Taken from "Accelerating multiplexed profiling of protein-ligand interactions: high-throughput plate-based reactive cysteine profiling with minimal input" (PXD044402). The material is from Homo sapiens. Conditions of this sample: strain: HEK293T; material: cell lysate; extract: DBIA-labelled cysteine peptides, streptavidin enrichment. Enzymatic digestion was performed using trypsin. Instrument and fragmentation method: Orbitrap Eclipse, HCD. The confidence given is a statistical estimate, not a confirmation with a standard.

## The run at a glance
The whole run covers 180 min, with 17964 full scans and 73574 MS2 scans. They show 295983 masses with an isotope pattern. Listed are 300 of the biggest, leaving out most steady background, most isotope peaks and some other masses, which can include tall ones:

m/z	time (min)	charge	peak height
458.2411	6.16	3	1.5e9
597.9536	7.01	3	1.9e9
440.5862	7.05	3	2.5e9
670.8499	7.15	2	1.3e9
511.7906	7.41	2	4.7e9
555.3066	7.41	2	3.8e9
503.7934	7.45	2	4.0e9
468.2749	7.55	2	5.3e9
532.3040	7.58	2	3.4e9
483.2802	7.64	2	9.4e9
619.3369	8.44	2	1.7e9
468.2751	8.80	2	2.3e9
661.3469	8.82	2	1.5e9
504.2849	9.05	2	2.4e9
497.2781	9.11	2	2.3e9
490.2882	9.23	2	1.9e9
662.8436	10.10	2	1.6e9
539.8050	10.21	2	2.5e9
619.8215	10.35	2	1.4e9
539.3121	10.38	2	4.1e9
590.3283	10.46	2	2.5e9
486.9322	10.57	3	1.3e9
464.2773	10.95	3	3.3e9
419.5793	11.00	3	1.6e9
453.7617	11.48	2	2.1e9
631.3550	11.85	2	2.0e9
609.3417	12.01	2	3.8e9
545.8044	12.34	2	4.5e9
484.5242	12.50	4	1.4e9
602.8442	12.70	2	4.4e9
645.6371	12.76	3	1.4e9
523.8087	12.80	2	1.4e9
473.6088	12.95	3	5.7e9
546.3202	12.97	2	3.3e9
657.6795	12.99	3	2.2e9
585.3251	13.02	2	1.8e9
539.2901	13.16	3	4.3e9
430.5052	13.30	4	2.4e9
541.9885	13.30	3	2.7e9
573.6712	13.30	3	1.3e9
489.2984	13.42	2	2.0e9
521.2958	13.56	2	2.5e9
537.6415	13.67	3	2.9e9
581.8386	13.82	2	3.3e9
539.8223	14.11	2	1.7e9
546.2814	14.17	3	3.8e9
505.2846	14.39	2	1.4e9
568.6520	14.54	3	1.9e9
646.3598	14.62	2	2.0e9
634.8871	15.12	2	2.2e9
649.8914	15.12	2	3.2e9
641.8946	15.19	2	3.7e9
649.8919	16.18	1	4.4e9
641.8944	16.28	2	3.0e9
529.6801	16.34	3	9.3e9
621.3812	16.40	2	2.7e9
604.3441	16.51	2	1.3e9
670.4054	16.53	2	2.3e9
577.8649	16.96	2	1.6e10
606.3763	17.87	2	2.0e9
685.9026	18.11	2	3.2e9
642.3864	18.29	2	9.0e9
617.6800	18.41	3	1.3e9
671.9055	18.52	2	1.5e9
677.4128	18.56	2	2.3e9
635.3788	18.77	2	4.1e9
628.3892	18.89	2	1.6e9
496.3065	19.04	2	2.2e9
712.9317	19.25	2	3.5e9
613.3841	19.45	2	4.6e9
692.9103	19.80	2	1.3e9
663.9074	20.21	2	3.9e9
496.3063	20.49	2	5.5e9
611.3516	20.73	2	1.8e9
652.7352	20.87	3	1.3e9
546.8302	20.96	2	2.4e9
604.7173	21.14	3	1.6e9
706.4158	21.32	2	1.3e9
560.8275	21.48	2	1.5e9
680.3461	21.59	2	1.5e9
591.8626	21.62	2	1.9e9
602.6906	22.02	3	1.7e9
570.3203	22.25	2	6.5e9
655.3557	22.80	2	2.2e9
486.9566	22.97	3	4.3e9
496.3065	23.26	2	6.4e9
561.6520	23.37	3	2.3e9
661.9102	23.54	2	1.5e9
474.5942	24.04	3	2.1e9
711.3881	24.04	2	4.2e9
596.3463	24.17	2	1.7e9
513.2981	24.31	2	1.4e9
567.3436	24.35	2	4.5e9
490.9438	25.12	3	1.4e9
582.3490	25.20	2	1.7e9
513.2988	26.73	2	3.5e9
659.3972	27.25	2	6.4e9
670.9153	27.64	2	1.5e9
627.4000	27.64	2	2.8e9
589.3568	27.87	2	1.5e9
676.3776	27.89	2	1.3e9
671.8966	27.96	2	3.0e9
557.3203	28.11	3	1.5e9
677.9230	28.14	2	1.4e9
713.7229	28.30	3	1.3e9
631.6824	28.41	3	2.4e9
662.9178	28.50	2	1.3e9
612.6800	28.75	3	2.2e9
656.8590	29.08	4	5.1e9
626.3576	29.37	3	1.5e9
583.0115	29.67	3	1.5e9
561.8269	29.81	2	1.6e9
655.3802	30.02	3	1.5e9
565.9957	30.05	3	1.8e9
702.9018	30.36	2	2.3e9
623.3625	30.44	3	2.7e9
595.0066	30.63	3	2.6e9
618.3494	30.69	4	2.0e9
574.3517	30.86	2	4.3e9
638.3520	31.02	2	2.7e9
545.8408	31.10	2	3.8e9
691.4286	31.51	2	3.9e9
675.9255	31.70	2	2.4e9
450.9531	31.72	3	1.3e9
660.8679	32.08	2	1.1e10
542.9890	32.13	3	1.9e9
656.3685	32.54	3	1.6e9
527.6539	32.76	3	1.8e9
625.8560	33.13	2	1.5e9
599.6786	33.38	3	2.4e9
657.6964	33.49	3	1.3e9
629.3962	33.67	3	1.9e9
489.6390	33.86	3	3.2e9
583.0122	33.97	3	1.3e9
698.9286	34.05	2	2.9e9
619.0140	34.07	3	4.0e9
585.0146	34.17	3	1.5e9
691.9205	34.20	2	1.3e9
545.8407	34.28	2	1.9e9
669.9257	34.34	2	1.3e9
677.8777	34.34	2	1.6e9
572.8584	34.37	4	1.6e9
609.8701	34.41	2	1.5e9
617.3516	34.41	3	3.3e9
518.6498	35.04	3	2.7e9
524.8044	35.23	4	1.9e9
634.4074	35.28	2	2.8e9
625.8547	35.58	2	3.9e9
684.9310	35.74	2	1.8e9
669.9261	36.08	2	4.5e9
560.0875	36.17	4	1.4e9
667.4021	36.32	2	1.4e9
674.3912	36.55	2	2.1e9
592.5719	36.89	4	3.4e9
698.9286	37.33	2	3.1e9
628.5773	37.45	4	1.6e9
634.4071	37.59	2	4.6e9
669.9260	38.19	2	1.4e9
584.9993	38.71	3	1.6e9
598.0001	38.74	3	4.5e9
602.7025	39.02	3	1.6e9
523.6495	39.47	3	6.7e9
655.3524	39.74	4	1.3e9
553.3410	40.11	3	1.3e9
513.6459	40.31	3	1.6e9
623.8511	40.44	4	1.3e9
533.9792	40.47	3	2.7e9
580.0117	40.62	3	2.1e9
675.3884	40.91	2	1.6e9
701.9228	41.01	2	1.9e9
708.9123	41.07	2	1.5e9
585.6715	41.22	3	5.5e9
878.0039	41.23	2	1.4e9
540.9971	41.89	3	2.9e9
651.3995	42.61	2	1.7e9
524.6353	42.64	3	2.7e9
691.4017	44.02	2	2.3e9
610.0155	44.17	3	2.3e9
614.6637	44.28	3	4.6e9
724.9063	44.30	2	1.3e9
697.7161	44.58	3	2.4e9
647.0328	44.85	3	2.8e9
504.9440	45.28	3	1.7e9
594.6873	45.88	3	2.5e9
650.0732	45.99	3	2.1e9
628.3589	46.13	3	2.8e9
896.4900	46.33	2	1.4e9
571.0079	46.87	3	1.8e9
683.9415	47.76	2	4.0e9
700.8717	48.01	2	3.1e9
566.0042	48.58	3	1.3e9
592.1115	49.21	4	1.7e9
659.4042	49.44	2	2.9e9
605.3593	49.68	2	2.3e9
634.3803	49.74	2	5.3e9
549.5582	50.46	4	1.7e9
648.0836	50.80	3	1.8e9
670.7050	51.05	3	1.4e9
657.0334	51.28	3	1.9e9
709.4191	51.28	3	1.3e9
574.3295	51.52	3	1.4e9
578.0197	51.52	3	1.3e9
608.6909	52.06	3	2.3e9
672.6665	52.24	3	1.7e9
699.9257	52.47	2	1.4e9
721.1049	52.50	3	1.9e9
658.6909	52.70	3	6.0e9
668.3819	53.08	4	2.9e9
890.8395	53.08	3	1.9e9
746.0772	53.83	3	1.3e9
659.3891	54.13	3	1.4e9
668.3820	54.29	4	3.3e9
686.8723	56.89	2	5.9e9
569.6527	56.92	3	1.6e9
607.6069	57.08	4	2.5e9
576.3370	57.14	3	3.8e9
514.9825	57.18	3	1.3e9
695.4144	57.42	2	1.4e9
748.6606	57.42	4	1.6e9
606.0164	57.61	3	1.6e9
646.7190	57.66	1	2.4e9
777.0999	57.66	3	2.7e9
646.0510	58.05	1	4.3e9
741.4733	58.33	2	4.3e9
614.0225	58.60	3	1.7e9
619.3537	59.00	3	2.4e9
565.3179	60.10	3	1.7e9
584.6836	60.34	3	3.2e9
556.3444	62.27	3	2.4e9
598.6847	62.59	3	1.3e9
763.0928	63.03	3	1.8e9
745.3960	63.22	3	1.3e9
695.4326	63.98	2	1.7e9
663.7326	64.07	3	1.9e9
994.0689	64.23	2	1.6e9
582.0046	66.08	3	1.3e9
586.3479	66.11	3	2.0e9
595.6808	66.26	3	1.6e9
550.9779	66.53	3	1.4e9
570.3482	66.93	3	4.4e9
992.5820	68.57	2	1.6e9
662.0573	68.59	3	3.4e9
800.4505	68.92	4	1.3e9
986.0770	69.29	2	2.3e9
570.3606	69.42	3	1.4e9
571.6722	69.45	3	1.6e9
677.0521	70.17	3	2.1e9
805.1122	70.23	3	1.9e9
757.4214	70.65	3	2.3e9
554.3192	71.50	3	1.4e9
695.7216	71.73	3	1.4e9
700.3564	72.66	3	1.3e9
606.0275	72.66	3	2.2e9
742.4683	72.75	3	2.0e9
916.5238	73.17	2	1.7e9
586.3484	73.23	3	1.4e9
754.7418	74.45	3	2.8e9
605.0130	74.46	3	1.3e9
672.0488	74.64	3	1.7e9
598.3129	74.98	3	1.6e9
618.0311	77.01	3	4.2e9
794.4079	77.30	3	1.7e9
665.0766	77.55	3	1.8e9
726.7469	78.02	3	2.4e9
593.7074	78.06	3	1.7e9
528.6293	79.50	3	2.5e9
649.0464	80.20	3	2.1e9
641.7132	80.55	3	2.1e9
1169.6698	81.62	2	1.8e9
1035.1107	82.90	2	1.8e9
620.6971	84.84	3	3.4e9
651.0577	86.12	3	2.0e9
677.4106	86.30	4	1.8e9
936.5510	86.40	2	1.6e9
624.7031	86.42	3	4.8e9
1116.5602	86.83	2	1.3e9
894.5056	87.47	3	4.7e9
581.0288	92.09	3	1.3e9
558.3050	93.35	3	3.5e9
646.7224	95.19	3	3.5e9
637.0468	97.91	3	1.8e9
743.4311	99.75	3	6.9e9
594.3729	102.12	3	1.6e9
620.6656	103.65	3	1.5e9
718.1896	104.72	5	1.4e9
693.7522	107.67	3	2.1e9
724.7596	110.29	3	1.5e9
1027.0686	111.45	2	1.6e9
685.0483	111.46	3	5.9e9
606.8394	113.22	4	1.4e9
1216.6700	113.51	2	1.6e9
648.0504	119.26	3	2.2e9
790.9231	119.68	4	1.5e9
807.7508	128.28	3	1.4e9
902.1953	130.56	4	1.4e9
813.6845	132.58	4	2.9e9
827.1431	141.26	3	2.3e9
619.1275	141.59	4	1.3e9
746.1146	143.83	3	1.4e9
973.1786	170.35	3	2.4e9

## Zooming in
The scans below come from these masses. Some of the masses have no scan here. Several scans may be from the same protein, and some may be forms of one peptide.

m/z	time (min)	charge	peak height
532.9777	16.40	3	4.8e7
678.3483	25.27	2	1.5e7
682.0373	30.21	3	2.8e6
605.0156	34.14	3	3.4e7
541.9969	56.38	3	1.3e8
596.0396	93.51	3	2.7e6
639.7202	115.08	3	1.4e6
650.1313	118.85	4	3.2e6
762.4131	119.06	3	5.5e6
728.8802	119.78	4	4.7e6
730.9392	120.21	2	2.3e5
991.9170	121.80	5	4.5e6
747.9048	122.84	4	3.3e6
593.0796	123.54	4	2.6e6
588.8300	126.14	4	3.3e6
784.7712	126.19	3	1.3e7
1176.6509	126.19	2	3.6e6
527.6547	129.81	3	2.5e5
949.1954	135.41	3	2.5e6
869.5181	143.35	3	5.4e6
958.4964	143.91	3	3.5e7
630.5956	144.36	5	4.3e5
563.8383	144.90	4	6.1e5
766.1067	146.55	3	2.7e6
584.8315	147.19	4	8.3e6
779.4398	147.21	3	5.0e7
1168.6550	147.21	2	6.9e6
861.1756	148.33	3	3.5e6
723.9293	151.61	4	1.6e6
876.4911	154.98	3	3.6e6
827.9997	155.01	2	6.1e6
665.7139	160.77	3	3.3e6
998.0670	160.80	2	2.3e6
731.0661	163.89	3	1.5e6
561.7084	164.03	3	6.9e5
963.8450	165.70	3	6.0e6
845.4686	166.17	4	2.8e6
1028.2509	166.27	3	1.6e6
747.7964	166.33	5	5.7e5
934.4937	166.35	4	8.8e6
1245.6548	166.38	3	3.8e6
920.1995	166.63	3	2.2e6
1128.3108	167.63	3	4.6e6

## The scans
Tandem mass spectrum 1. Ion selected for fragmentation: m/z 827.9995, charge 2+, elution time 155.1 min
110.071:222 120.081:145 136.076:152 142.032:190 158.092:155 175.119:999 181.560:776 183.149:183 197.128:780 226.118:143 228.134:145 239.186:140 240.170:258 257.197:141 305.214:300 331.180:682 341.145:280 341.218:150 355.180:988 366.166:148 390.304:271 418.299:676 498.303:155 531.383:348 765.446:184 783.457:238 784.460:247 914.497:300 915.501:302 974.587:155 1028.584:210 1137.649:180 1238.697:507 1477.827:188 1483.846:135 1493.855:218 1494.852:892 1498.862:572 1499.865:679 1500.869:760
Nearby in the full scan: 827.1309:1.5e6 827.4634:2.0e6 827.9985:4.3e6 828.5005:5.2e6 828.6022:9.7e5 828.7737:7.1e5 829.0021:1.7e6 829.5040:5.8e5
Call: [TMTpro]-LTYTMILNLLR
Match confidence: probable, 90%
Alternative assignments: none
Fragment matches: y(1) 175.119 | b(1) 418.299 | b(5) isotope 915.501 | intact tag 305.214 | b(5) 914.497 | a(1) 390.304 | b(4) 783.457 | b(4)-H2O 765.446 | y(4)-NH3 498.303 | y(1)-NH3 158.092 | immonium Y 136.076 | internal ILN 341.218 | internal TYT 366.166

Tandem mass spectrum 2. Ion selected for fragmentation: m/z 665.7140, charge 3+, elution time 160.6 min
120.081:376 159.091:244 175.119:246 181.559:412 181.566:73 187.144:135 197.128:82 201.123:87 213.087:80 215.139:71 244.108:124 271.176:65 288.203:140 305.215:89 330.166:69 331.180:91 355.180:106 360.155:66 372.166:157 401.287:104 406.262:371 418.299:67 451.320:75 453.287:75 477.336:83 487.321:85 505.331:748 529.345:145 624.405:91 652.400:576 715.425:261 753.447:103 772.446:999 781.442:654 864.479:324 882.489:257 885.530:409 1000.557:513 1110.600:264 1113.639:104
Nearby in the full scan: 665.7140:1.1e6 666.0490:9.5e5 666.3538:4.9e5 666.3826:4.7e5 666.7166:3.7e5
Call: [TMTpro]-TVFETLDIGWQLLR
Match confidence: confident, 99%
Alternative assignments: none
Fragment matches: y(6) 772.446 | b(2) 505.331 | b(4) 781.442 | b(3) 652.400 | y(8) 1000.557 | y(7) 885.530 | immonium F 120.081 | b(1) 406.262 | b(5)-H2O 864.479 | b(7) 1110.600 | y(5) 715.425 | b(5) 882.489 | y(1) 175.119 | immonium W 159.091 | internal GWQ 372.166 | y(4) 529.345 | y(2) 288.203 | internal TL-CO 187.144 | internal GW 244.108 | y(3) 401.287 | y(9) 1113.639 | a(4) 753.447 | a(3) 624.405 | intact tag 305.215 | b(2)-H2O 487.321 | a(2) 477.336 | internal TL-H2O 197.128 | internal TL 215.139 | internal TLD 330.166 | y(2)-NH3 271.176

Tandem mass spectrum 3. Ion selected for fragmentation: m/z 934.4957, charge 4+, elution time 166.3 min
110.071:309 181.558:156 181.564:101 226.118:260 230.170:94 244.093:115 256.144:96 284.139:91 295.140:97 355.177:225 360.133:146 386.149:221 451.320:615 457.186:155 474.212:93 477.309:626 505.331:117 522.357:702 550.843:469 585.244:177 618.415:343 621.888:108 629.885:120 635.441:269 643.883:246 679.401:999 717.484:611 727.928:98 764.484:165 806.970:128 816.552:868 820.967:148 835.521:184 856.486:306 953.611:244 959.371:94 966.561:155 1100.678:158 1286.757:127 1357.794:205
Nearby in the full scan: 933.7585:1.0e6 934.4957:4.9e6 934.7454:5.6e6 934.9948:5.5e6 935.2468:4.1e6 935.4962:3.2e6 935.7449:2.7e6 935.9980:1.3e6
Call: [TMTpro]-SLLVVHFWAPWAPQC[Carbamidomethyl]AQMNEVMAELAK[TMTpro]
Match confidence: confident, 99%
Alternative assignments: none
Fragment matches: b(9)++ 679.401 | b(5) 816.552 | y(2) 522.357 | b(6)++ 477.309 | y(1) 451.320 | b(4) 717.484 | b(7)++ 550.843 | b(3) 618.415 | immonium H 110.071 | b(12)++ 856.486 | y(3) 635.441 | internal PQ 226.118 | b(8)++ 643.883 | b(6) 953.611 | internal WAP 355.177 | internal PQC[Carbamidomethyl] 386.149 | b(9) 1357.794 | y(5) 835.521 | internal PQC[Carbamidomethyl]AQ 585.244 | y(4) 764.484 | b(7) 1100.678 | internal APQC[Carbamidomethyl] 457.186 | y(6) 966.561 | b(11)++ 820.967 | internal QC[Carbamidomethyl]A 360.133 | b(8) 1286.757 | b(2) 505.331 | internal NE 244.093 | b(10)++ 727.928 | internal PW-CO 256.144 | internal PW 284.139

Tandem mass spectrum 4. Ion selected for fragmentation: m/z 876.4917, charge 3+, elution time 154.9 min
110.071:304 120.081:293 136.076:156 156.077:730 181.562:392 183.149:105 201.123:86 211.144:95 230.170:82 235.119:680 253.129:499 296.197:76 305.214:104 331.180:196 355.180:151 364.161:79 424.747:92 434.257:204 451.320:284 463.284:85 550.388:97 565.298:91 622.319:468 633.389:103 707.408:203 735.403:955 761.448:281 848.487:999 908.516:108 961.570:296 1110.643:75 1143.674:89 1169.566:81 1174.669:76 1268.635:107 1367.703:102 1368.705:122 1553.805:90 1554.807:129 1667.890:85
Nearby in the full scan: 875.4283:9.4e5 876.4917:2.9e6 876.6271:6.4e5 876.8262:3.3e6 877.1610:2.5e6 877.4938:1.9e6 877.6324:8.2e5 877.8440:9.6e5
Call: [TMTpro]-EMGLLLLSVVVTSRPEAFQPH
Match confidence: confident, 99%
Alternative assignments: none
Fragment matches: b(5) 848.487 | b(4) 735.403 | y(1) 156.077 | y(2)-H2O 235.119 | y(2) 253.129 | b(3) 622.319 | immonium H 110.071 | b(6) 961.570 | immonium F 120.081 | b(1) 434.257 | a(4) 707.408 | y(14) isotope 1554.807 | y(12) isotope 1368.705 | y(11) 1268.635 | intact tag 305.214 | y(12) 1367.703 | b(2) 565.298 | y(14) 1553.805 | b(8)-H2O 1143.674 | internal LS 201.123 | y(10) 1169.566 | y(3)-NH3 364.161

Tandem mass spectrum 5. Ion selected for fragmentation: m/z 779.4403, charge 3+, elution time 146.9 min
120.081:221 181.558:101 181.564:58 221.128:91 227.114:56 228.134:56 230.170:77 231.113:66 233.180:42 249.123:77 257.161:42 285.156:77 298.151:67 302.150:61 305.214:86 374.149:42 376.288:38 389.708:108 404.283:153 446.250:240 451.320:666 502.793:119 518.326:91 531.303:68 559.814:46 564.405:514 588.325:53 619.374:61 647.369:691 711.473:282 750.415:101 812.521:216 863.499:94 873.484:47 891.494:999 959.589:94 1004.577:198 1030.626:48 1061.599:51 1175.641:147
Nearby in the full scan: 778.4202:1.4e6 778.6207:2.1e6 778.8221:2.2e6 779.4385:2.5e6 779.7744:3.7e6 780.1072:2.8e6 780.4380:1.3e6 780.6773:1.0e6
Call: [TMTpro]-VNEMIIGGGMAFTFLK[TMTpro]
Match confidence: confident, 99%
Alternative assignments: none
Fragment matches: b(5) 891.494 | b(3) 647.369 | y(1) 451.320 | y(2) 564.405 | y(3) 711.473 | immonium F 120.081 | y(4) 812.521 | b(6) 1004.577 | b(1) 404.283 | b(9) 1175.641 | y(5) 959.589 | a(5) 863.499 | internal FT-CO 221.128 | b(2) 518.326 | intact tag 305.214 | internal FT 249.123 | internal IGGG 285.156 | internal FT-H2O 231.113 | a(3) 619.374 | internal IGG 228.134 | b(7) 1061.599 | y(6) 1030.626 | b(5)-H2O 873.484 | a(1) 376.288

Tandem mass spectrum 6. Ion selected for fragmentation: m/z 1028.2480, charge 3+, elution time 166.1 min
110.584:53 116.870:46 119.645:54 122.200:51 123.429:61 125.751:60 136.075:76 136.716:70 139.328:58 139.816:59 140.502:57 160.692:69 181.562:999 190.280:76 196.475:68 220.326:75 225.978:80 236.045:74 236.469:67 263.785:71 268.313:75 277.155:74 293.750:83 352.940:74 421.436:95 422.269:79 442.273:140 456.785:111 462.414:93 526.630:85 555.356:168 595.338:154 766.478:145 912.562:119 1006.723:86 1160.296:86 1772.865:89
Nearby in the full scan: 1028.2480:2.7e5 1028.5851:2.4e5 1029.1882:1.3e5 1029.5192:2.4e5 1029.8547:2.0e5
Call: [TMTpro]-HLPFIYNLSSISIYSYLPAFK[TMTpro] at M+1
Match confidence: probable, 90%
Alternative assignments: none
Fragment matches: b(2) 555.356 | b(7)++ 595.338 | y(4) 766.478 | b(1) 442.273 | b(5) 912.562 | b(5)++ 456.785 | immonium Y 136.075

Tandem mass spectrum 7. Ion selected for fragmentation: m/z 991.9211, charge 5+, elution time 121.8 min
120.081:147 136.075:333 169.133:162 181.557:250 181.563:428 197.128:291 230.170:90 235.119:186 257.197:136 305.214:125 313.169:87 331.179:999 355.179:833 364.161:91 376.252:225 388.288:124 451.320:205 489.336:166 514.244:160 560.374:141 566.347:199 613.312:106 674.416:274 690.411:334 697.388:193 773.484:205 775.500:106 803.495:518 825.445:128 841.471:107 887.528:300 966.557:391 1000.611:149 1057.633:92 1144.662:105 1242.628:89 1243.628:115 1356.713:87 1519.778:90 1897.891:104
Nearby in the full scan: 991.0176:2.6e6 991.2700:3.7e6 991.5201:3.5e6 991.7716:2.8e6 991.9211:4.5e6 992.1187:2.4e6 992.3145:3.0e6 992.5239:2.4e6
Call: [TMTpro]-AGGLGINLTAADTVIFYDSDWNPTVDQQAMDRAHRLGQTK[TMTpro] at M+1
Match confidence: possible, 55%
Alternative assignments: none
Fragment matches: immonium Y 136.075 | b(7) 887.528 | b(1) 376.252 | b(6) 773.484 | y(1) 451.320 | b(8) 1000.611 | immonium F 120.081 | intact tag 305.214

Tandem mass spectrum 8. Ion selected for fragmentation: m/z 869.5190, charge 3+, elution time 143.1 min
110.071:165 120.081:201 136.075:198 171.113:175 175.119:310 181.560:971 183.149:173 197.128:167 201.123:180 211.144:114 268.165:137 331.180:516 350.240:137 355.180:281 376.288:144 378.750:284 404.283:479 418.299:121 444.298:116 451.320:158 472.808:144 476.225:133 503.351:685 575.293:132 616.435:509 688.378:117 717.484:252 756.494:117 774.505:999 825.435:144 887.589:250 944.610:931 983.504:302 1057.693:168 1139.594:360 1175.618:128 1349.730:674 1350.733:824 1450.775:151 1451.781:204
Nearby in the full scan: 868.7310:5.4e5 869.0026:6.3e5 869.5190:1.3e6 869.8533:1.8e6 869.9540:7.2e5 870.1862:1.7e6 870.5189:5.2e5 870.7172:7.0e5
Call: [TMTpro]-VVITGIGLVTPLGVGTHLVWDR
Match confidence: confident, 99%
Alternative assignments: none
Fragment matches: b(5) 774.505 | b(7) 944.610 | y(12) isotope 1350.733 | b(2) 503.351 | y(12) 1349.730 | b(3) 616.435 | b(1) 404.283 | y(10) 1139.594 | y(1) 175.119 | y(8) 983.504 | b(4) 717.484 | b(6) 887.589 | y(13) isotope 1451.781 | internal VT 201.123 | internal GI 171.113 | internal PL-CO 183.149 | b(8) 1057.693 | immonium H 110.071 | y(13) 1450.775 | a(1) 376.288 | y(6) 825.435 | internal PLG 268.165 | y(3) 476.225 | y(4) 575.293 | y(5) 688.378 | b(5)-H2O 756.494 | internal PL 211.144

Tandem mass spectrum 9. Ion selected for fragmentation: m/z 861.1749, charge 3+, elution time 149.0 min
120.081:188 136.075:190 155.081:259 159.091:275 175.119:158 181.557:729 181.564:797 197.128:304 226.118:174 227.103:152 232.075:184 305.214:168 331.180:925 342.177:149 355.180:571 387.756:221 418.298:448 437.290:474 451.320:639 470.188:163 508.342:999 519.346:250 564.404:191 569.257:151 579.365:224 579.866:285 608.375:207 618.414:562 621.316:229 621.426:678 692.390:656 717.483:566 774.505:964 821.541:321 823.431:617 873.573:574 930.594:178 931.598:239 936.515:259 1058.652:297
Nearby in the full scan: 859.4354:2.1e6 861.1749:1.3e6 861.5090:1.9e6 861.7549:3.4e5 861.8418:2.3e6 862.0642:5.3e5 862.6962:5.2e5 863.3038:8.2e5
Call: [TMTpro]-ITVVGVGQVGMAC[Carbamidomethyl]AISILGK[TMTpro]
Match confidence: confident, 99%
Alternative assignments: none
Fragment matches: y(2) 508.342 | b(5) 774.505 | y(3) 621.426 | y(1) 451.320 | b(6) 873.573 | b(4) 717.483 | b(3) 618.414 | b(1) 418.298 | y(5) 821.541 | b(8) 1058.652 | b(2) 519.346 | internal AC[Carbamidomethyl] 232.075 | b(7) 930.594 | intact tag 305.214 | internal GVGQ 342.177

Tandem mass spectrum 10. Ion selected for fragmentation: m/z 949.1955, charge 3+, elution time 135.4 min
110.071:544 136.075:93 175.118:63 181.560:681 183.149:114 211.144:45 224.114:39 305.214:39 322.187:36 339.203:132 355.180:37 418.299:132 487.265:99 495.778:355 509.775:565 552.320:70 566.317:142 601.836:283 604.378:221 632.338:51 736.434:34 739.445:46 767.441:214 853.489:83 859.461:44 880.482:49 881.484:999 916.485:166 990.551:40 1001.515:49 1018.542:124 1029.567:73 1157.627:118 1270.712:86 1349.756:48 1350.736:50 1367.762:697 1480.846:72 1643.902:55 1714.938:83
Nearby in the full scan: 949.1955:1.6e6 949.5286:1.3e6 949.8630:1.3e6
Call: [TMTpro]-LWYNHIAYIPIQIGNLTNLER
Match confidence: confident, 99%
Alternative assignments: none
Fragment matches: b(4) 881.484 | y(12) 1367.762 | b(5)++ 509.775 | immonium H 110.071 | b(7)++ 601.836 | b(2) 604.378 | b(3) 767.441 | y(8) 916.485 | b(6)++ 566.317 | internal PIQ 339.203 | b(1) 418.299 | b(5) 1018.542 | y(10) 1157.627 | internal IP-CO 183.149 | immonium Y 136.075 | y(11) 1270.712 | y(15) 1714.938 | a(4) 853.489 | y(9) 1029.567 | y(13) 1480.846 | y(1) 175.118 | y(14) 1643.902 | y(5) 632.338 | y(12)-NH3 1350.736 | b(5)-NH3 1001.515 | y(12)-H2O 1349.756 | a(3) 739.445 | internal IP 211.144 | y(7) 859.461 | a(5) 990.551 | intact tag 305.214 | internal HIA 322.187

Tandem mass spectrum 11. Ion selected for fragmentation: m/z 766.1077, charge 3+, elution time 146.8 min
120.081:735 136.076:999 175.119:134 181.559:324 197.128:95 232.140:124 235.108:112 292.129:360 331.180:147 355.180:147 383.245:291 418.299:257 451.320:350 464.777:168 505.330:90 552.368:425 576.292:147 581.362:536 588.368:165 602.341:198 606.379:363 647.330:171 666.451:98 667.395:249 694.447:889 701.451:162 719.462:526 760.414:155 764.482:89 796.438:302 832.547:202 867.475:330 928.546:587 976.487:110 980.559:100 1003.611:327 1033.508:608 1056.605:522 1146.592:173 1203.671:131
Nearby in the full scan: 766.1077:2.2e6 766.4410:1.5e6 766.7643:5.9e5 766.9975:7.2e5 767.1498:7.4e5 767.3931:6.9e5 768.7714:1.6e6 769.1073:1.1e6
Call: [TMTpro]-LYIAYQFLLAEDTK[TMTpro]
Match confidence: confident, 99%
Alternative assignments: none
Fragment matches: immonium Y 136.076 | b(3) 694.447 | immonium F 120.081 | b(5) 928.546 | b(2) 581.362 | b(6) 1056.605 | y(2) 552.368 | internal YQ 292.129 | y(1) 451.320 | y(5) 867.475 | y(4) 796.438 | b(1) 418.299 | y(3) 667.395 | b(7) 1203.671 | internal AY 235.108 | y(6) 980.559 | a(3) 666.451

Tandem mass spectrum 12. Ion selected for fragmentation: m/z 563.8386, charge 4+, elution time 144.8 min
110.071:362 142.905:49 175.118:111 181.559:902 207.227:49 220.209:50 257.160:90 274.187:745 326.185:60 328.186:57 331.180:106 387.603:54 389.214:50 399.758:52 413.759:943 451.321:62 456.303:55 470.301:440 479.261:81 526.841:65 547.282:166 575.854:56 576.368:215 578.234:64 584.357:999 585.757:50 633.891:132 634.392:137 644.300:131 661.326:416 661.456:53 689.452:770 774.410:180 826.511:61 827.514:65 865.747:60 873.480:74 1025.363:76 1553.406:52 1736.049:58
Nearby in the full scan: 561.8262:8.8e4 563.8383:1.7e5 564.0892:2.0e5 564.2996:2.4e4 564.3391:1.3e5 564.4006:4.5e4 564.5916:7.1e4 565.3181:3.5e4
Call: [TMTpro]-ISAIHILDVLVLNGTDVR
Match confidence: confident, 99%
Alternative assignments: none
Fragment matches: b(8)++ 584.357 | b(5)++ 413.759 | b(4) 689.452 | y(2) 274.187 | b(6)++ 470.301 | y(6) 661.326 | immonium H 110.071 | b(3) 576.368 | y(7) 774.410 | y(5) 547.282 | b(9)++ isotope 634.392 | b(9)++ 633.891 | y(6)-NH3 644.300 | y(1) 175.118 | y(2)-NH3 257.160 | internal HILD 479.261 | y(8) 873.480 | b(7)++ 526.841 | b(5) isotope 827.514 | b(5) 826.511 | internal LDV 328.186 | a(4) 661.456 | y(3) 389.214

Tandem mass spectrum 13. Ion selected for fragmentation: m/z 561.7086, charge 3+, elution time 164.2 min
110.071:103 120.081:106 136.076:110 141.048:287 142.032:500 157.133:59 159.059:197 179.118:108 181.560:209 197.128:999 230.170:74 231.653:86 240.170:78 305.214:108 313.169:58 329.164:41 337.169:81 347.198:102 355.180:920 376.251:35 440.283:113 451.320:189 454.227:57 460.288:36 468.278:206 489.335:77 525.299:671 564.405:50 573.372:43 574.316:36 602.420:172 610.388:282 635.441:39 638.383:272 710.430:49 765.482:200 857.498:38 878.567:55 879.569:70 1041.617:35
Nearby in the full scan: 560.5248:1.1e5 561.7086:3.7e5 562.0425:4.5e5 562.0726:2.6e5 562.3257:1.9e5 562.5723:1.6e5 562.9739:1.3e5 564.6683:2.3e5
Call: [TMTpro]-ALLYLVAALK[TMTpro]
Match confidence: probable, 90%
Alternative assignments: none
Fragment matches: b(4) 765.482 | y(1) 451.320 | b(3) 602.420 | immonium Y 136.076 | intact tag 305.214 | b(2) 489.335 | b(5) 878.567 | y(2) 564.405 | y(3) 635.441 | b(1) 376.251

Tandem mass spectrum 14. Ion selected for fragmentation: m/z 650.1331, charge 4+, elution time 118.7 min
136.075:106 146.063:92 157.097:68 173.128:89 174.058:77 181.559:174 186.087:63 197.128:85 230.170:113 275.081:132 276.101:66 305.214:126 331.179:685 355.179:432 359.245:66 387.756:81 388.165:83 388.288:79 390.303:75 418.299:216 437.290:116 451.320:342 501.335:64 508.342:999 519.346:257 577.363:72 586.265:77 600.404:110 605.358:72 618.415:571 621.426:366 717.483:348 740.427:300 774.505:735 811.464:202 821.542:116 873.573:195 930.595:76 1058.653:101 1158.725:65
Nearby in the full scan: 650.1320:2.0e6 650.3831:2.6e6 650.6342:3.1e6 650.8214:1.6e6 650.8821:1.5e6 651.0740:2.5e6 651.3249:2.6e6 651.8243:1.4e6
Relative to scan 9, the neutral mass is about 16.00 Da heavier. Shared peaks include scan 9's b(5), b(6), b(7), b(8), y(1), y(2), y(3) and y(5).
Call: [TMTpro]-ITVVGVGQVGM[Oxidation]AC[Carbamidomethyl]AISILGK[TMTpro]
Match confidence: confident, 99%
Alternative assignments: none
Fragment matches: y(2) 508.342 | b(5) 774.505 | b(3) 618.415 | y(3) 621.426 | b(4) 717.483 | y(1) 451.320 | b(2) 519.346 | b(1) 418.299 | b(6) 873.573 | intact tag 305.214 | y(5) 821.542 | b(3)-H2O 600.404 | b(8) 1058.653 | b(7) 930.595 | a(1) 390.303 | internal VG 157.097 | y(4)-NH3++ 359.245 | internal GM[Oxidation]A 276.101 | b(2)-H2O 501.335 | internal GQ 186.087

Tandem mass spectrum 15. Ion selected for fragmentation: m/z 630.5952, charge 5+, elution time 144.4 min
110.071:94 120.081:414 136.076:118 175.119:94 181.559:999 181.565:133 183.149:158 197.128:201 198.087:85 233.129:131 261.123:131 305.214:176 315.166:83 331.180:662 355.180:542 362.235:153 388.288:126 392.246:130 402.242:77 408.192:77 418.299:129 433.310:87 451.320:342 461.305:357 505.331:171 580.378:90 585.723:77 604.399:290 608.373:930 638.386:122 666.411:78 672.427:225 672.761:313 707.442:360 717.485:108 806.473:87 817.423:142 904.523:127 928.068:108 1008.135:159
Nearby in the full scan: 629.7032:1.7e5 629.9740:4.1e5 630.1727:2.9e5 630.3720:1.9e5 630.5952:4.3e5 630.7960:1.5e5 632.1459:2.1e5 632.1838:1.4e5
Call: [TMTpro]-GVFVQSVLPYFVATK[TMTpro]LAK[TMTpro]IR
Match confidence: probable, 90%
Alternative assignments: none
Fragment matches: b(3) 608.373 | immonium F 120.081 | b(4) 707.442 | b(2) 461.305 | y(12)+++ isotope 672.761 | y(12)+++ 672.427 | intact tag 305.214 | y(12)++ 1008.135 | b(1) 362.235 | b(6)-H2O 904.523 | immonium Y 136.076 | y(1) 175.119 | a(3) 580.378 | a(2) 433.310 | internal VQS 315.166 | y(10)+++ 585.723 | internal PYF 408.192

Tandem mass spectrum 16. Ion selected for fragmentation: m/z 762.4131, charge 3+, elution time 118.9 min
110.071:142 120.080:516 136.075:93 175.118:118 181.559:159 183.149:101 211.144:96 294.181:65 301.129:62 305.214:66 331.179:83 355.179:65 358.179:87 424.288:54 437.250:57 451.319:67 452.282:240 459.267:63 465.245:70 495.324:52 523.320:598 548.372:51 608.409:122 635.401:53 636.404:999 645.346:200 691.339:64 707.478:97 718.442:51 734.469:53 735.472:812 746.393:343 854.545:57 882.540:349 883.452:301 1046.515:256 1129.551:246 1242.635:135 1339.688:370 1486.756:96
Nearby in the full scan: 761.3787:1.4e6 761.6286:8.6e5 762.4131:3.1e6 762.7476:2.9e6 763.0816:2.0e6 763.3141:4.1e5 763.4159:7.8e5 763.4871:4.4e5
Call: [TMTpro]-FALVFPLM[Oxidation]YHTWNGIR
Match confidence: confident, 99%
Alternative assignments: none
Fragment matches: b(3) 636.404 | b(4) 735.472 | b(2) 523.320 | immonium F 120.080 | y(11)-CH4SO 1339.688 | b(5) 882.540 | y(6) 746.393 | y(7) 883.452 | y(8) 1046.515 | y(9)-CH4SO 1129.551 | b(1) 452.282 | y(5) 645.346 | immonium H 110.071 | y(10)-CH4SO 1242.635 | a(3) 608.409 | y(1) 175.118 | internal PL-CO 183.149 | a(4) 707.478 | y(12)-CH4SO 1486.756 | internal PL 211.144 | immonium Y 136.075 | internal PLM[Oxidation] 358.179 | intact tag 305.214 | y(4) 459.267 | internal YH 301.129 | a(5) 854.545 | a(1) 424.288 | a(2) 495.324

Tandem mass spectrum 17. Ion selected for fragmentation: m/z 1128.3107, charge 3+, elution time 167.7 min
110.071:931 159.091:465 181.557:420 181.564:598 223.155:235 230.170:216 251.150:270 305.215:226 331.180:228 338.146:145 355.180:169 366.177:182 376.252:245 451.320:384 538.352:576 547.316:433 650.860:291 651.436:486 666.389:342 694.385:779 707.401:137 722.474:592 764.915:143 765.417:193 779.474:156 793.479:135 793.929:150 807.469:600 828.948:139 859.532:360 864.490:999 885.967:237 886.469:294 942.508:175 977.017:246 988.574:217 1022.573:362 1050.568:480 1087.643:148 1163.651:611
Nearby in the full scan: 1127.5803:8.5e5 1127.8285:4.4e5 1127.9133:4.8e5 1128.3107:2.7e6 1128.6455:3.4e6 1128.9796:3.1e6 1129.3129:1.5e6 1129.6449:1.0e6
Call: [TMTpro]-AGNFIGWLHIDGANLSVLLVEHALSK[TMTpro]
Match confidence: confident, 99%
Alternative assignments: none
Fragment matches: b(6) 864.490 | immonium H 110.071 | b(4) 694.385 | b(8) 1163.651 | b(5) 807.469 | y(4) 722.474 | y(2) 538.352 | y(3) 651.436 | b(7) 1050.568 | immonium W 159.091 | b(3) 547.316 | y(1) 451.320 | a(7) 1022.573 | y(5) 859.532 | a(4) 666.389 | b(14)++ isotope 886.469 | b(9)++ 650.860 | internal LH 251.150 | b(16)-H2O++ 977.017 | b(1) 376.252 | b(14)++ 885.967 | internal LH-CO 223.155 | intact tag 305.215 | y(6) 988.574 | b(11)++ isotope 765.417 | internal HID 366.177 | b(15)++ 942.508 | a(5) 779.474 | y(7) 1087.643 | internal EHA 338.146 | b(11)++ 764.915 | b(13)++ 828.948 | b(10)++ 707.401

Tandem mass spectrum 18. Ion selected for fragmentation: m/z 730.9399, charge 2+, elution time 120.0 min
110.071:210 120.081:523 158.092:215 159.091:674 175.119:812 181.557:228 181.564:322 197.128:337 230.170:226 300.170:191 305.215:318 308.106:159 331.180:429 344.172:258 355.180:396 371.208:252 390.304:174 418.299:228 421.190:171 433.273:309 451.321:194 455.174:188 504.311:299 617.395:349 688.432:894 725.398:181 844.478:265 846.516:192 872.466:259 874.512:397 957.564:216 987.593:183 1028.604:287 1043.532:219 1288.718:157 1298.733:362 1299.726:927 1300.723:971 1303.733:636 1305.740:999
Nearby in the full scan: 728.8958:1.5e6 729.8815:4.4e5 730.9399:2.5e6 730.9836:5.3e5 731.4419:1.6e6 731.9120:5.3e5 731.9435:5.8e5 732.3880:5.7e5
Call: [TMTpro]-QALAWLLWR
Match confidence: confident, 99%
Alternative assignments: none
Fragment matches: b(4) 688.432 | y(1) 175.119 | immonium W 159.091 | b(5) 874.512 | b(3) 617.395 | intact tag 305.215 | b(1) 433.273 | b(2) 504.311 | y(8) 1028.604 | y(6) 844.478 | y(2)-NH3 344.172 | internal LAW 371.208 | y(7) 957.564 | y(1)-NH3 158.092 | a(5) 846.516 | b(6) 987.593

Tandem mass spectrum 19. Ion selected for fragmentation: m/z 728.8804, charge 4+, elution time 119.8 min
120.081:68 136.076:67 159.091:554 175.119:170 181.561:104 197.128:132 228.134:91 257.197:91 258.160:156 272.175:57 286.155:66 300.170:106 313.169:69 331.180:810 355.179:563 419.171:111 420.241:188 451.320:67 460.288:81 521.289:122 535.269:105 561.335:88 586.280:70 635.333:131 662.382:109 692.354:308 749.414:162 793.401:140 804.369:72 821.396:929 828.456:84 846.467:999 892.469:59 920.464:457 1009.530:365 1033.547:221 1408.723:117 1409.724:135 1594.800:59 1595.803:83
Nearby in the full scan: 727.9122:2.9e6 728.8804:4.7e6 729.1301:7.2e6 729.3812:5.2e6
Call: [TMTpro]-DTNGENIAESLVAEGLATRREGM[Oxidation]R at M+3
Match confidence: probable, 90%
Alternative assignments: none
Fragment matches: b(5) 821.396 | b(4) 692.354 | b(1) 420.241 | y(1) 175.119 | a(5) 793.401 | b(3) 635.333 | b(2) 521.289 | b(5)-NH3 804.369

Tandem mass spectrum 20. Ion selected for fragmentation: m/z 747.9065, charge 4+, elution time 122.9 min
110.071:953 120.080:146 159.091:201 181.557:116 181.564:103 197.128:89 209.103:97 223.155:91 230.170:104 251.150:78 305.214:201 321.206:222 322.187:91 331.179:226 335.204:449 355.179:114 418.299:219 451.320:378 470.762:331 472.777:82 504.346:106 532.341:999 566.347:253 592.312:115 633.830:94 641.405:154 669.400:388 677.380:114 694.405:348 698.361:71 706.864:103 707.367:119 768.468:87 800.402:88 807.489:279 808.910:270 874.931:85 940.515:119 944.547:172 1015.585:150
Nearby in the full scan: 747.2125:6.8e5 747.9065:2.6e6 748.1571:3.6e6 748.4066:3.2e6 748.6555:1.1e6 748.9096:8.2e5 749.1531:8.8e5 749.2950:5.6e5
Call: [TMTpro]-LNHVGDWGTQFGMLIAHLQDK[TMTpro]
Match confidence: confident, 99%
Alternative assignments: none
Fragment matches: b(2) 532.341 | immonium H 110.071 | b(3)++ 335.204 | b(3) 669.400 | y(1) 451.320 | y(3) 694.405 | b(6)++ 470.762 | y(4) 807.489 | b(12)++ 808.910 | y(2) 566.347 | b(1) 418.299 | immonium W 159.091 | intact tag 305.214 | y(5) 944.547 | a(3) 641.405 | y(6) 1015.585 | immonium F 120.080 | b(10)++ isotope 707.367 | b(6) 940.515 | b(8)++ 592.312 | y(3)-NH3 677.380 | a(2) 504.346 | b(10)++ 706.864 | internal AH 209.103 | b(9)-H2O++ 633.830 | internal IAH 322.187 | internal HL-CO 223.155 | b(12)-NH3++ 800.402 | b(4) 768.468 | y(5)++ 472.777 | internal HL 251.150

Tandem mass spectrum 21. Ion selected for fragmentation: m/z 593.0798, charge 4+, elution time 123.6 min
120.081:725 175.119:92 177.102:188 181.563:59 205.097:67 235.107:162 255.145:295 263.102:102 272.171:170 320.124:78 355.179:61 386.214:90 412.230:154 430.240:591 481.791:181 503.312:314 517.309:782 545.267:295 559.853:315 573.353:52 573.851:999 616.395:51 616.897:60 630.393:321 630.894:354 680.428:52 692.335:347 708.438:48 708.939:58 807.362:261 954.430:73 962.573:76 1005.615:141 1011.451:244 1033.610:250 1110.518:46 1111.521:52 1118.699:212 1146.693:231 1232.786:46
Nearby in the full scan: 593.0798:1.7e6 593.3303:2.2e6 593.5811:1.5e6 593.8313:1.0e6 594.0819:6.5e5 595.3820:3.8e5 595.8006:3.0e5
Call: [TMTpro]-RPFGISALIVGFDFDGTPR
Match confidence: confident, 99%
Alternative assignments: none
Fragment matches: b(8)++ 573.851 | b(7)++ 517.309 | immonium F 120.081 | y(4) 430.240 | b(9)++ isotope 630.894 | y(6) 692.335 | b(9)++ 630.393 | y(2)-NH3 255.145 | y(5) 545.267 | y(7) 807.362 | b(7) 1033.610 | y(9) 1011.451 | b(8) 1146.693 | a(8) 1118.699 | internal FG-CO 177.102 | b(6)++ 481.791 | y(2) 272.171 | internal FD-CO 235.107 | y(4)-H2O 412.230 | a(7) 1005.615 | internal FD 263.102 | y(1) 175.119 | internal GFD 320.124 | b(6) 962.573 | y(8) 954.430 | internal FG 205.097 | b(11)++ isotope 708.939 | y(10) isotope 1111.521 | b(11)++ 708.438 | y(10) 1110.518

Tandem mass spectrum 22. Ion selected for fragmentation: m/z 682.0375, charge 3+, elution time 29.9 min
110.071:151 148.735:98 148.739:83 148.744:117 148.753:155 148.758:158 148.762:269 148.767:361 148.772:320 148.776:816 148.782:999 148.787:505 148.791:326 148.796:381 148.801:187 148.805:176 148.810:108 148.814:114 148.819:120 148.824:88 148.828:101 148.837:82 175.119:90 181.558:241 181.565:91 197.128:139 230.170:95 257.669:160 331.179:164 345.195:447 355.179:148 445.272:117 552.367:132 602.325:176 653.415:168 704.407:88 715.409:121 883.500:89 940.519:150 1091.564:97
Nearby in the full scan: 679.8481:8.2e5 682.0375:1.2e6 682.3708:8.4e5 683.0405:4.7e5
Call: unidentified

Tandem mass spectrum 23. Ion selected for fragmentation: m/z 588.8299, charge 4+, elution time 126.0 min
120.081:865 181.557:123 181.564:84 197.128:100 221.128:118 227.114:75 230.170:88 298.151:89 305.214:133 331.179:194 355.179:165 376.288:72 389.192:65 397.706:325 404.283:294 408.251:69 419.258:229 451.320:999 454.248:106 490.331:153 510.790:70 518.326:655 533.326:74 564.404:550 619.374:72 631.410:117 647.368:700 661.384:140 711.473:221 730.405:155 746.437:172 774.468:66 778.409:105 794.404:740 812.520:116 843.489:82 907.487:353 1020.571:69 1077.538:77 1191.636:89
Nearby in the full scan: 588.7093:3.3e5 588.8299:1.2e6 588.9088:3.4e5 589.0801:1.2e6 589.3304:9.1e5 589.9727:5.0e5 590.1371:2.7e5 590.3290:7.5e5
Against scan 5, the neutral mass is about 15.99 Da heavier. The peaks in common include that scan's b(1), b(2), b(3), y(1), y(2), y(3) and y(4). Shifted by that mass: scan 5's b(5) to 907.487, b(6) to 1020.571, b(9) to 1191.636.
Call: [TMTpro]-VNEM[Oxidation]IIGGGMAFTFLK[TMTpro]
Match confidence: confident, 99%
Alternative assignments: none
Fragment matches: y(1) 451.320 | immonium F 120.081 | b(4) 794.404 | b(3) 647.368 | b(2) 518.326 | y(2) 564.404 | b(5) 907.487 | b(1) 404.283 | y(3) 711.473 | b(4)-CH4SO 730.405 | a(2) 490.331 | intact tag 305.214 | y(4) 812.520 | b(9) 1191.636 | b(5)-CH4SO 843.489 | a(1) 376.288 | a(3) 619.374 | b(6) 1020.571

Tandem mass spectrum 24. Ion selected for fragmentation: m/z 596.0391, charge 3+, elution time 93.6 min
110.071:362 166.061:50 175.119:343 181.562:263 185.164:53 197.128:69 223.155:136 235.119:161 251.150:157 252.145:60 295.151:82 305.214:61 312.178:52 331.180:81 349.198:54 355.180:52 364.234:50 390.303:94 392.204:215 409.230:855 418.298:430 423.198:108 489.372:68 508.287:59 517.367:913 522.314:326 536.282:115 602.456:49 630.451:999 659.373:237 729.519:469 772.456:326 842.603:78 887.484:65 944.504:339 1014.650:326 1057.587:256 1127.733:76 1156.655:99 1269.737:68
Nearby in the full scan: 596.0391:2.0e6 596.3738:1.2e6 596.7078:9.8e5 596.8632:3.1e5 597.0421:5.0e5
Call: [TMTpro]-LVLVLGDLHIPHR
Match confidence: confident, 99%
Alternative assignments: none
Fragment matches: b(3) 630.451 | b(2) 517.367 | y(3) 409.230 | b(4) 729.519 | b(1) 418.298 | immonium H 110.071 | y(1) 175.119 | y(8) 944.504 | y(4) 522.314 | y(6) 772.456 | b(7) 1014.650 | y(9) 1057.587 | y(5) 659.373 | y(3)-NH3 392.204 | internal PH 235.119 | internal LH 251.150 | internal LH-CO 223.155 | internal GDLH 423.198 | y(10) 1156.655 | a(1) 390.303 | y(2)-NH3 295.151 | b(5) 842.603 | b(8) 1127.733 | a(2) 489.372 | y(11) 1269.737 | y(7) 887.484 | intact tag 305.214 | y(2) 312.178 | internal LHI 364.234 | a(3) 602.456

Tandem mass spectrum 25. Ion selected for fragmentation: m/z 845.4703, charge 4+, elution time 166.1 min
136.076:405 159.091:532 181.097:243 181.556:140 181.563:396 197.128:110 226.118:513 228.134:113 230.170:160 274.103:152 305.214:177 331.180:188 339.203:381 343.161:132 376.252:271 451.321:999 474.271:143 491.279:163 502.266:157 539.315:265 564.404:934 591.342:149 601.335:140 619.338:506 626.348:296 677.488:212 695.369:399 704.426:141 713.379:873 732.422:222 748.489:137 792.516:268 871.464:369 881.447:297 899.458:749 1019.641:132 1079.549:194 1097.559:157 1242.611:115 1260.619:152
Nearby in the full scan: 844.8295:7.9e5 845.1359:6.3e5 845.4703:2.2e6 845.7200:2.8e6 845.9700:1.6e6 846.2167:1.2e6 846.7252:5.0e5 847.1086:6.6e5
Call: [TMTpro]-AYSSWPTYPQLYVSGELIGGLDIIK[TMTpro]
Match confidence: confident, 99%
Alternative assignments: none
Fragment matches: y(1) 451.321 | y(2) 564.404 | b(4) 713.379 | b(5) 899.458 | immonium W 159.091 | internal PQ 226.118 | immonium Y 136.076 | b(4)-H2O 695.369 | internal PQL 339.203 | a(5) 871.464 | b(5)-H2O 881.447 | b(3) 626.348 | b(1) 376.252 | y(4) 792.516 | b(2) 539.315 | y(3) 677.488 | b(7)-H2O 1079.549 | intact tag 305.214 | internal YPQL 502.266 | b(7) 1097.559 | internal SGE 274.103 | b(8) 1260.619 | internal PQLYV 601.335 | internal GGLD 343.161 | y(7) 1019.641 | b(8)-H2O 1242.611 | internal IGG 228.134

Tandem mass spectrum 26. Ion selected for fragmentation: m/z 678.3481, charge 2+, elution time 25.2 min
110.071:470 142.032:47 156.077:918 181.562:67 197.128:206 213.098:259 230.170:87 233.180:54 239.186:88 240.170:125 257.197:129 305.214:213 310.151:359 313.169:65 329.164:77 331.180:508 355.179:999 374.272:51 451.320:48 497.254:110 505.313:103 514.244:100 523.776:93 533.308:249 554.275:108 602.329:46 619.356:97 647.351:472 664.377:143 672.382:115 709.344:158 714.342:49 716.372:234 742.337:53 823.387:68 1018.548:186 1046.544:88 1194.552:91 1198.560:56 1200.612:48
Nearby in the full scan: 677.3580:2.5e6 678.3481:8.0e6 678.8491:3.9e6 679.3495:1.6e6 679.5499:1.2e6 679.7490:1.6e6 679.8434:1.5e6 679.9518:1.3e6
Call: not identified

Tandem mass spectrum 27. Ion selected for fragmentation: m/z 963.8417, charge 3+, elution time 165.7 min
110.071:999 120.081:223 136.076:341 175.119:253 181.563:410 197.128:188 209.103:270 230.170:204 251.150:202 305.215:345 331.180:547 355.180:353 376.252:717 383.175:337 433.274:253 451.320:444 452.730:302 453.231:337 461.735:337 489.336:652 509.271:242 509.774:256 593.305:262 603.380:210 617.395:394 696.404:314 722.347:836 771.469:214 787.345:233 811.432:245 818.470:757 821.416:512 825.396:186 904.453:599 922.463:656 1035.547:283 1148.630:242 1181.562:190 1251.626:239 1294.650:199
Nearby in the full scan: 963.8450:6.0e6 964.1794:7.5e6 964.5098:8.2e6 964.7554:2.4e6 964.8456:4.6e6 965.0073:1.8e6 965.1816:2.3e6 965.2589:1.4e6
Call: [TMTpro]-AGC[Carbamidomethyl]EVTILFADLHAYLDNMK[TMTpro]
Match confidence: confident, 99%
Alternative assignments: none
Fragment matches: immonium H 110.071 | b(4) 722.347 | b(1) 376.252 | b(6) 922.463 | b(6)-H2O 904.453 | b(5) 821.416 | y(1) 451.320 | intact tag 305.215 | immonium Y 136.076 | y(3) 696.404 | b(7) 1035.547 | internal HA 209.103 | b(3) 593.305 | b(2) 433.274 | y(4) 811.432 | b(8) 1148.630 | immonium F 120.081 | internal LH 251.150

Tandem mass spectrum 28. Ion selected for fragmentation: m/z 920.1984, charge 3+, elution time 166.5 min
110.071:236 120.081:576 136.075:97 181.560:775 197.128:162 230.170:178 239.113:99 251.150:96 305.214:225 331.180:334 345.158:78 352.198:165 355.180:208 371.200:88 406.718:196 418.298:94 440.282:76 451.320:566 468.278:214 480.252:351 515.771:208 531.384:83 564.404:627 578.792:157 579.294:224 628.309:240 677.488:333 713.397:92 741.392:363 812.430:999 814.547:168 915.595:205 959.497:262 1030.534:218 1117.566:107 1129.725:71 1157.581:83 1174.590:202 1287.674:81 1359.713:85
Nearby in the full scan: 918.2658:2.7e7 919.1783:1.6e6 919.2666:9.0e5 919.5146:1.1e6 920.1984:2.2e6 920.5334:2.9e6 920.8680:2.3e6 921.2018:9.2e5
Call: [TMTpro]-YC[Carbamidomethyl]LAFASGLAATVTITHLLK[TMTpro]
Match confidence: confident, 99%
Alternative assignments: none
Fragment matches: b(4) 812.430 | y(2) 564.404 | immonium F 120.081 | y(1) 451.320 | b(3) 741.392 | y(3) 677.488 | b(5) 959.497 | b(2) 628.309 | immonium H 110.071 | intact tag 305.214 | b(6) 1030.534 | b(1) 468.278 | y(5) 915.595 | b(8) 1174.590 | y(4) 814.547 | internal ITH 352.198 | b(7) 1117.566 | internal TH 239.113 | immonium Y 136.075 | internal HL 251.150 | a(3) 713.397 | b(9) 1287.674 | internal C[Carbamidomethyl]LA 345.158 | a(1) 440.282 | y(7) 1129.725

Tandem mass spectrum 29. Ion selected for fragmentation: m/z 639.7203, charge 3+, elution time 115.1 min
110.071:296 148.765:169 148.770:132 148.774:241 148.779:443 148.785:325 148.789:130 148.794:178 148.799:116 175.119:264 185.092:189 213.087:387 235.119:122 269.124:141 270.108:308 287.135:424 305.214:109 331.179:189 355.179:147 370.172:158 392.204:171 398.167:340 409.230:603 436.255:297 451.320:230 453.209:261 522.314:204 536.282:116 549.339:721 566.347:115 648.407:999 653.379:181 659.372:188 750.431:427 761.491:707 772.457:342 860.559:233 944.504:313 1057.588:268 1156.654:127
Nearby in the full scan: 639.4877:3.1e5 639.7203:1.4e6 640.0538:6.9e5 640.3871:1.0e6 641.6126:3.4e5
Compared with scan 24, the neutral mass is about 131.04 Da heavier. Shared peaks include scan 24's y(1), y(3), y(4), y(5), y(6), y(8), y(9) and y(10). Moved by the same mass: that scan's b(1) to 549.339 (b(2) here), b(2) to 648.407 (b(3) here), b(3) to 761.491 (b(4) here), b(4) to 860.559 (b(5) here).
Call: [TMTpro]-MLVLVLGDLHIPHR
Match confidence: confident, 99%
Alternative assignments: none
Fragment matches: b(3) 648.407 | b(2) 549.339 | b(4) 761.491 | y(3) 409.230 | y(6) 772.457 | y(8) 944.504 | b(1) 436.255 | immonium H 110.071 | y(9) 1057.588 | y(1) 175.119 | b(5) 860.559 | y(4) 522.314 | y(5) 659.372 | y(3)-NH3 392.204 | y(10) 1156.654 | internal PH 235.119 | intact tag 305.214

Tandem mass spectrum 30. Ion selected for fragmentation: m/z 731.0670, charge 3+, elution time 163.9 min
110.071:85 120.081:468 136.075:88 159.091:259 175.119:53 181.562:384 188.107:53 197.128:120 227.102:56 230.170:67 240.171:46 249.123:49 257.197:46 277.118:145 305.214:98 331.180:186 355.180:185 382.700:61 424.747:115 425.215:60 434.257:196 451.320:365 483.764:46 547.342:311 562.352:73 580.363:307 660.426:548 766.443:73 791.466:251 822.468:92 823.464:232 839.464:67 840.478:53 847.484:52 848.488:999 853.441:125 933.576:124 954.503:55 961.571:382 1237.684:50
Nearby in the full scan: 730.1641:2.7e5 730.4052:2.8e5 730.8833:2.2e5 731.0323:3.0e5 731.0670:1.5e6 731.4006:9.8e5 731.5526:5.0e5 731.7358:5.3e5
Call: [TMTpro]-ELLMGIFEMGWEK[TMTpro]
Match confidence: confident, 99%
Alternative assignments: none
Fragment matches: b(5) 848.488 | b(3) 660.426 | immonium F 120.081 | b(6) 961.571 | y(1) 451.320 | b(2) 547.342 | y(2) 580.363 | immonium W 159.091 | b(4) 791.466 | y(4) 823.464 | b(1) 434.257 | internal FE 277.118 | a(6) 933.576 | intact tag 305.214 | y(2)-H2O 562.352 | y(3) 766.443 | y(5) 954.503 | b(8) 1237.684 | internal FE-CO 249.123

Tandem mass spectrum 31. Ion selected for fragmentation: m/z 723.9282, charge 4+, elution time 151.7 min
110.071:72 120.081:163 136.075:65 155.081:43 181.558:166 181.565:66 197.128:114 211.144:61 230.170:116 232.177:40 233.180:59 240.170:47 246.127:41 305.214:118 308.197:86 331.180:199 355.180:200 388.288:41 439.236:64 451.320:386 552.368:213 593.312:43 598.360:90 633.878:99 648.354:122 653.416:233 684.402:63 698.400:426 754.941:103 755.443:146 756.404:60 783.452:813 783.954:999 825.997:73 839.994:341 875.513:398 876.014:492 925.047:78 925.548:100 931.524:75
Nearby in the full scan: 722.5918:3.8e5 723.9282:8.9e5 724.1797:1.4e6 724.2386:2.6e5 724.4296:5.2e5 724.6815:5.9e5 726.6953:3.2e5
Call: [TMTpro]-QGLRPIPEAEIGLAVIFMTTK[TMTpro]
Match confidence: confident, 99%
Alternative assignments: none
Fragment matches: b(12)++ isotope 783.954 | b(12)++ 783.452 | b(14)++ isotope 876.014 | b(10)++ 698.400 | b(14)++ 875.513 | y(1) 451.320 | b(13)++ 839.994 | y(3) 653.416 | y(2) 552.368 | immonium F 120.081 | b(11)++ isotope 755.443 | intact tag 305.214 | b(11)++ 754.941 | b(15)++ isotope 925.548 | b(9)++ 633.878 | b(8)++ 598.360 | internal PIP 308.197 | b(15)++ 925.047 | y(5) 931.524 | y(10)-NH3++ 684.402 | internal PI 211.144

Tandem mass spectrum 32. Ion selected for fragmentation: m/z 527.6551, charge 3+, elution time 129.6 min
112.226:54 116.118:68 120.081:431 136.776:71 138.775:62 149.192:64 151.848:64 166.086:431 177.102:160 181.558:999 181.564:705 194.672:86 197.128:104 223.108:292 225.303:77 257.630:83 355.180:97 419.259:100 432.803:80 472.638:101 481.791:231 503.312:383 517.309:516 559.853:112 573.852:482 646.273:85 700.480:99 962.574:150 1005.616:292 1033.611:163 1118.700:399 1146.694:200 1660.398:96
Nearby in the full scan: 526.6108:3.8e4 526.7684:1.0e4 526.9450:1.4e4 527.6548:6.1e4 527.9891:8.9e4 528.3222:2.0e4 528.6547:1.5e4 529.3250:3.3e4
Against scan 21, this peptide measures about 788.35 Da lighter. The peaks in common include that scan's b(6), b(6)++, b(7), b(7)++, b(8) and b(8)++. Moved by the same mass: scan 21's y(8) to 166.086 (y(1) here), y(9) to 223.108 (y(2) here).
Call: [TMTpro]-RPFGISALIVGF
Match confidence: probable, 90%
Alternative assignments: none
Fragment matches: b(7)++ 517.309 | b(8)++ 573.852 | immonium F 120.081 | y(1) 166.086 | a(8) 1118.700 | y(2) 223.108 | a(7) 1005.616 | b(6)++ 481.791 | b(8) 1146.694 | b(7) 1033.611 | b(6) 962.574

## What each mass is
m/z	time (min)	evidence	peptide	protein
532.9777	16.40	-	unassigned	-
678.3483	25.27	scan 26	unassigned	-
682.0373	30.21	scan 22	unassigned	-
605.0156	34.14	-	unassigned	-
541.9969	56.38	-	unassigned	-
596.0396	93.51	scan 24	[TMTpro]-LVLVLGDLHIPHR	VPS29
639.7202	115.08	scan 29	[TMTpro]-MLVLVLGDLHIPHR	VPS29
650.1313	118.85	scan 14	[TMTpro]-ITVVGVGQVGM[Oxidation]AC[Carbamidomethyl]AISILGK[TMTpro]	LDHB
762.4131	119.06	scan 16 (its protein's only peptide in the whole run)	[TMTpro]-FALVFPLM[Oxidation]YHTWNGIR	SDHC (rests on one peptide)
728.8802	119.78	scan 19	[TMTpro]-DTNGENIAESLVAEGLATRREGM[Oxidation]R at M+3	SND1
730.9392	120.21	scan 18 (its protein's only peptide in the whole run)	[TMTpro]-QALAWLLWR	TTF2 (rests on one peptide)
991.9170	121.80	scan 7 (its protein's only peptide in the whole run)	[TMTpro]-AGGLGINLTAADTVIFYDSDWNPTVDQQAMDRAHRLGQTK[TMTpro] at M+1 (uncertain)	INO80, if the peptide is right (rests on one peptide)
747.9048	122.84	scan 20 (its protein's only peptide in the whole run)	[TMTpro]-LNHVGDWGTQFGMLIAHLQDK[TMTpro]	RARS1 (rests on one peptide)
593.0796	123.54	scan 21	[TMTpro]-RPFGISALIVGFDFDGTPR	PSMA7
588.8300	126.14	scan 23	[TMTpro]-VNEM[Oxidation]IIGGGMAFTFLK[TMTpro]	PGK1
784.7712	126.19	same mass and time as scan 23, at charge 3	[TMTpro]-VNEM[Oxidation]IIGGGMAFTFLK[TMTpro]	PGK1
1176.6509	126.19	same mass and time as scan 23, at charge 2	[TMTpro]-VNEM[Oxidation]IIGGGMAFTFLK[TMTpro]	PGK1
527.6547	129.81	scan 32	[TMTpro]-RPFGISALIVGF	PSMA7 (or a close relative)
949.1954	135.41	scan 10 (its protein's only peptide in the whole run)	[TMTpro]-LWYNHIAYIPIQIGNLTNLER	LRRC8A (rests on one peptide)
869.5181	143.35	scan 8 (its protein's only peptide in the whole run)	[TMTpro]-VVITGIGLVTPLGVGTHLVWDR	OXSM (rests on one peptide)
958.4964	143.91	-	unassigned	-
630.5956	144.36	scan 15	[TMTpro]-GVFVQSVLPYFVATK[TMTpro]LAK[TMTpro]IR	HSD17B12
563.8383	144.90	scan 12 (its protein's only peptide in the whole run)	[TMTpro]-ISAIHILDVLVLNGTDVR	CMTR1 (rests on one peptide)
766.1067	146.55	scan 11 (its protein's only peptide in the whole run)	[TMTpro]-LYIAYQFLLAEDTK[TMTpro]	SMC2 (rests on one peptide)
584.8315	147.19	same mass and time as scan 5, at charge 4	[TMTpro]-VNEMIIGGGMAFTFLK[TMTpro]	PGK1
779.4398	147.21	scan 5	[TMTpro]-VNEMIIGGGMAFTFLK[TMTpro]	PGK1
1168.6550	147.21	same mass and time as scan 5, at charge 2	[TMTpro]-VNEMIIGGGMAFTFLK[TMTpro]	PGK1
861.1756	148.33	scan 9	[TMTpro]-ITVVGVGQVGMAC[Carbamidomethyl]AISILGK[TMTpro]	LDHB
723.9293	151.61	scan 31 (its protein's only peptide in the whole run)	[TMTpro]-QGLRPIPEAEIGLAVIFMTTK[TMTpro]	NBN (rests on one peptide)
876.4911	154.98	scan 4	[TMTpro]-EMGLLLLSVVVTSRPEAFQPH	IPO4
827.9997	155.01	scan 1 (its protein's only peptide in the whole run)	[TMTpro]-LTYTMILNLLR	SKIC2 (rests on one peptide)
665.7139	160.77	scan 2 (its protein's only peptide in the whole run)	[TMTpro]-TVFETLDIGWQLLR	ATP6V1B2 (rests on one peptide)
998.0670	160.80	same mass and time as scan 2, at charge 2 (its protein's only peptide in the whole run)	[TMTpro]-TVFETLDIGWQLLR	ATP6V1B2 (rests on one peptide)
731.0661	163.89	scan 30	[TMTpro]-ELLMGIFEMGWEK[TMTpro]	DDX6
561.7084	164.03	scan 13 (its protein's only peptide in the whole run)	[TMTpro]-ALLYLVAALK[TMTpro]	FANCG (rests on one peptide)
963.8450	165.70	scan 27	[TMTpro]-AGC[Carbamidomethyl]EVTILFADLHAYLDNMK[TMTpro]	YARS1
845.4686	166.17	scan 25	[TMTpro]-AYSSWPTYPQLYVSGELIGGLDIIK[TMTpro]	GLRX3
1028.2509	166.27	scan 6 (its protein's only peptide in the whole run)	[TMTpro]-HLPFIYNLSSISIYSYLPAFK[TMTpro] at M+1	GYG1 (rests on one peptide)
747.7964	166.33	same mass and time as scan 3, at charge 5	[TMTpro]-SLLVVHFWAPWAPQC[Carbamidomethyl]AQMNEVMAELAK[TMTpro]	GLRX3
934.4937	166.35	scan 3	[TMTpro]-SLLVVHFWAPWAPQC[Carbamidomethyl]AQMNEVMAELAK[TMTpro]	GLRX3
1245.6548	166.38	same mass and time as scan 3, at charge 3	[TMTpro]-SLLVVHFWAPWAPQC[Carbamidomethyl]AQMNEVMAELAK[TMTpro]	GLRX3
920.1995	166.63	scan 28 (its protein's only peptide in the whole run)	[TMTpro]-YC[Carbamidomethyl]LAFASGLAATVTITHLLK[TMTpro]	CTH (rests on one peptide)
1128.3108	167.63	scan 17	[TMTpro]-AGNFIGWLHIDGANLSVLLVEHALSK[TMTpro]	SND1

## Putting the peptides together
- Scans 3 and 25: 2 peptides of Glutaredoxin-3 (GLRX3, O76003). These scans cover residues 32-58 and 193-217 of its 335 residues.
- Scans 17 and 19: 2 peptides of Staphylococcal nuclease domain-containing protein 1 (SND1, Q7KZF4). These scans cover residues 117-140 and 604-629 of its 910 residues.
- Scans 21 and 32: 2 peptides of Proteasome subunit alpha type-7 (PSMA7, O14818). These scans cover residues 125-143 of its 248 residues. 1 of the peptides could also come from a close relative.
- Scans 24 and 29: 2 peptides of Vacuolar protein sorting-associated protein 29 (VPS29, Q9UBQ0). These scans cover residues 1-14 of its 182 residues.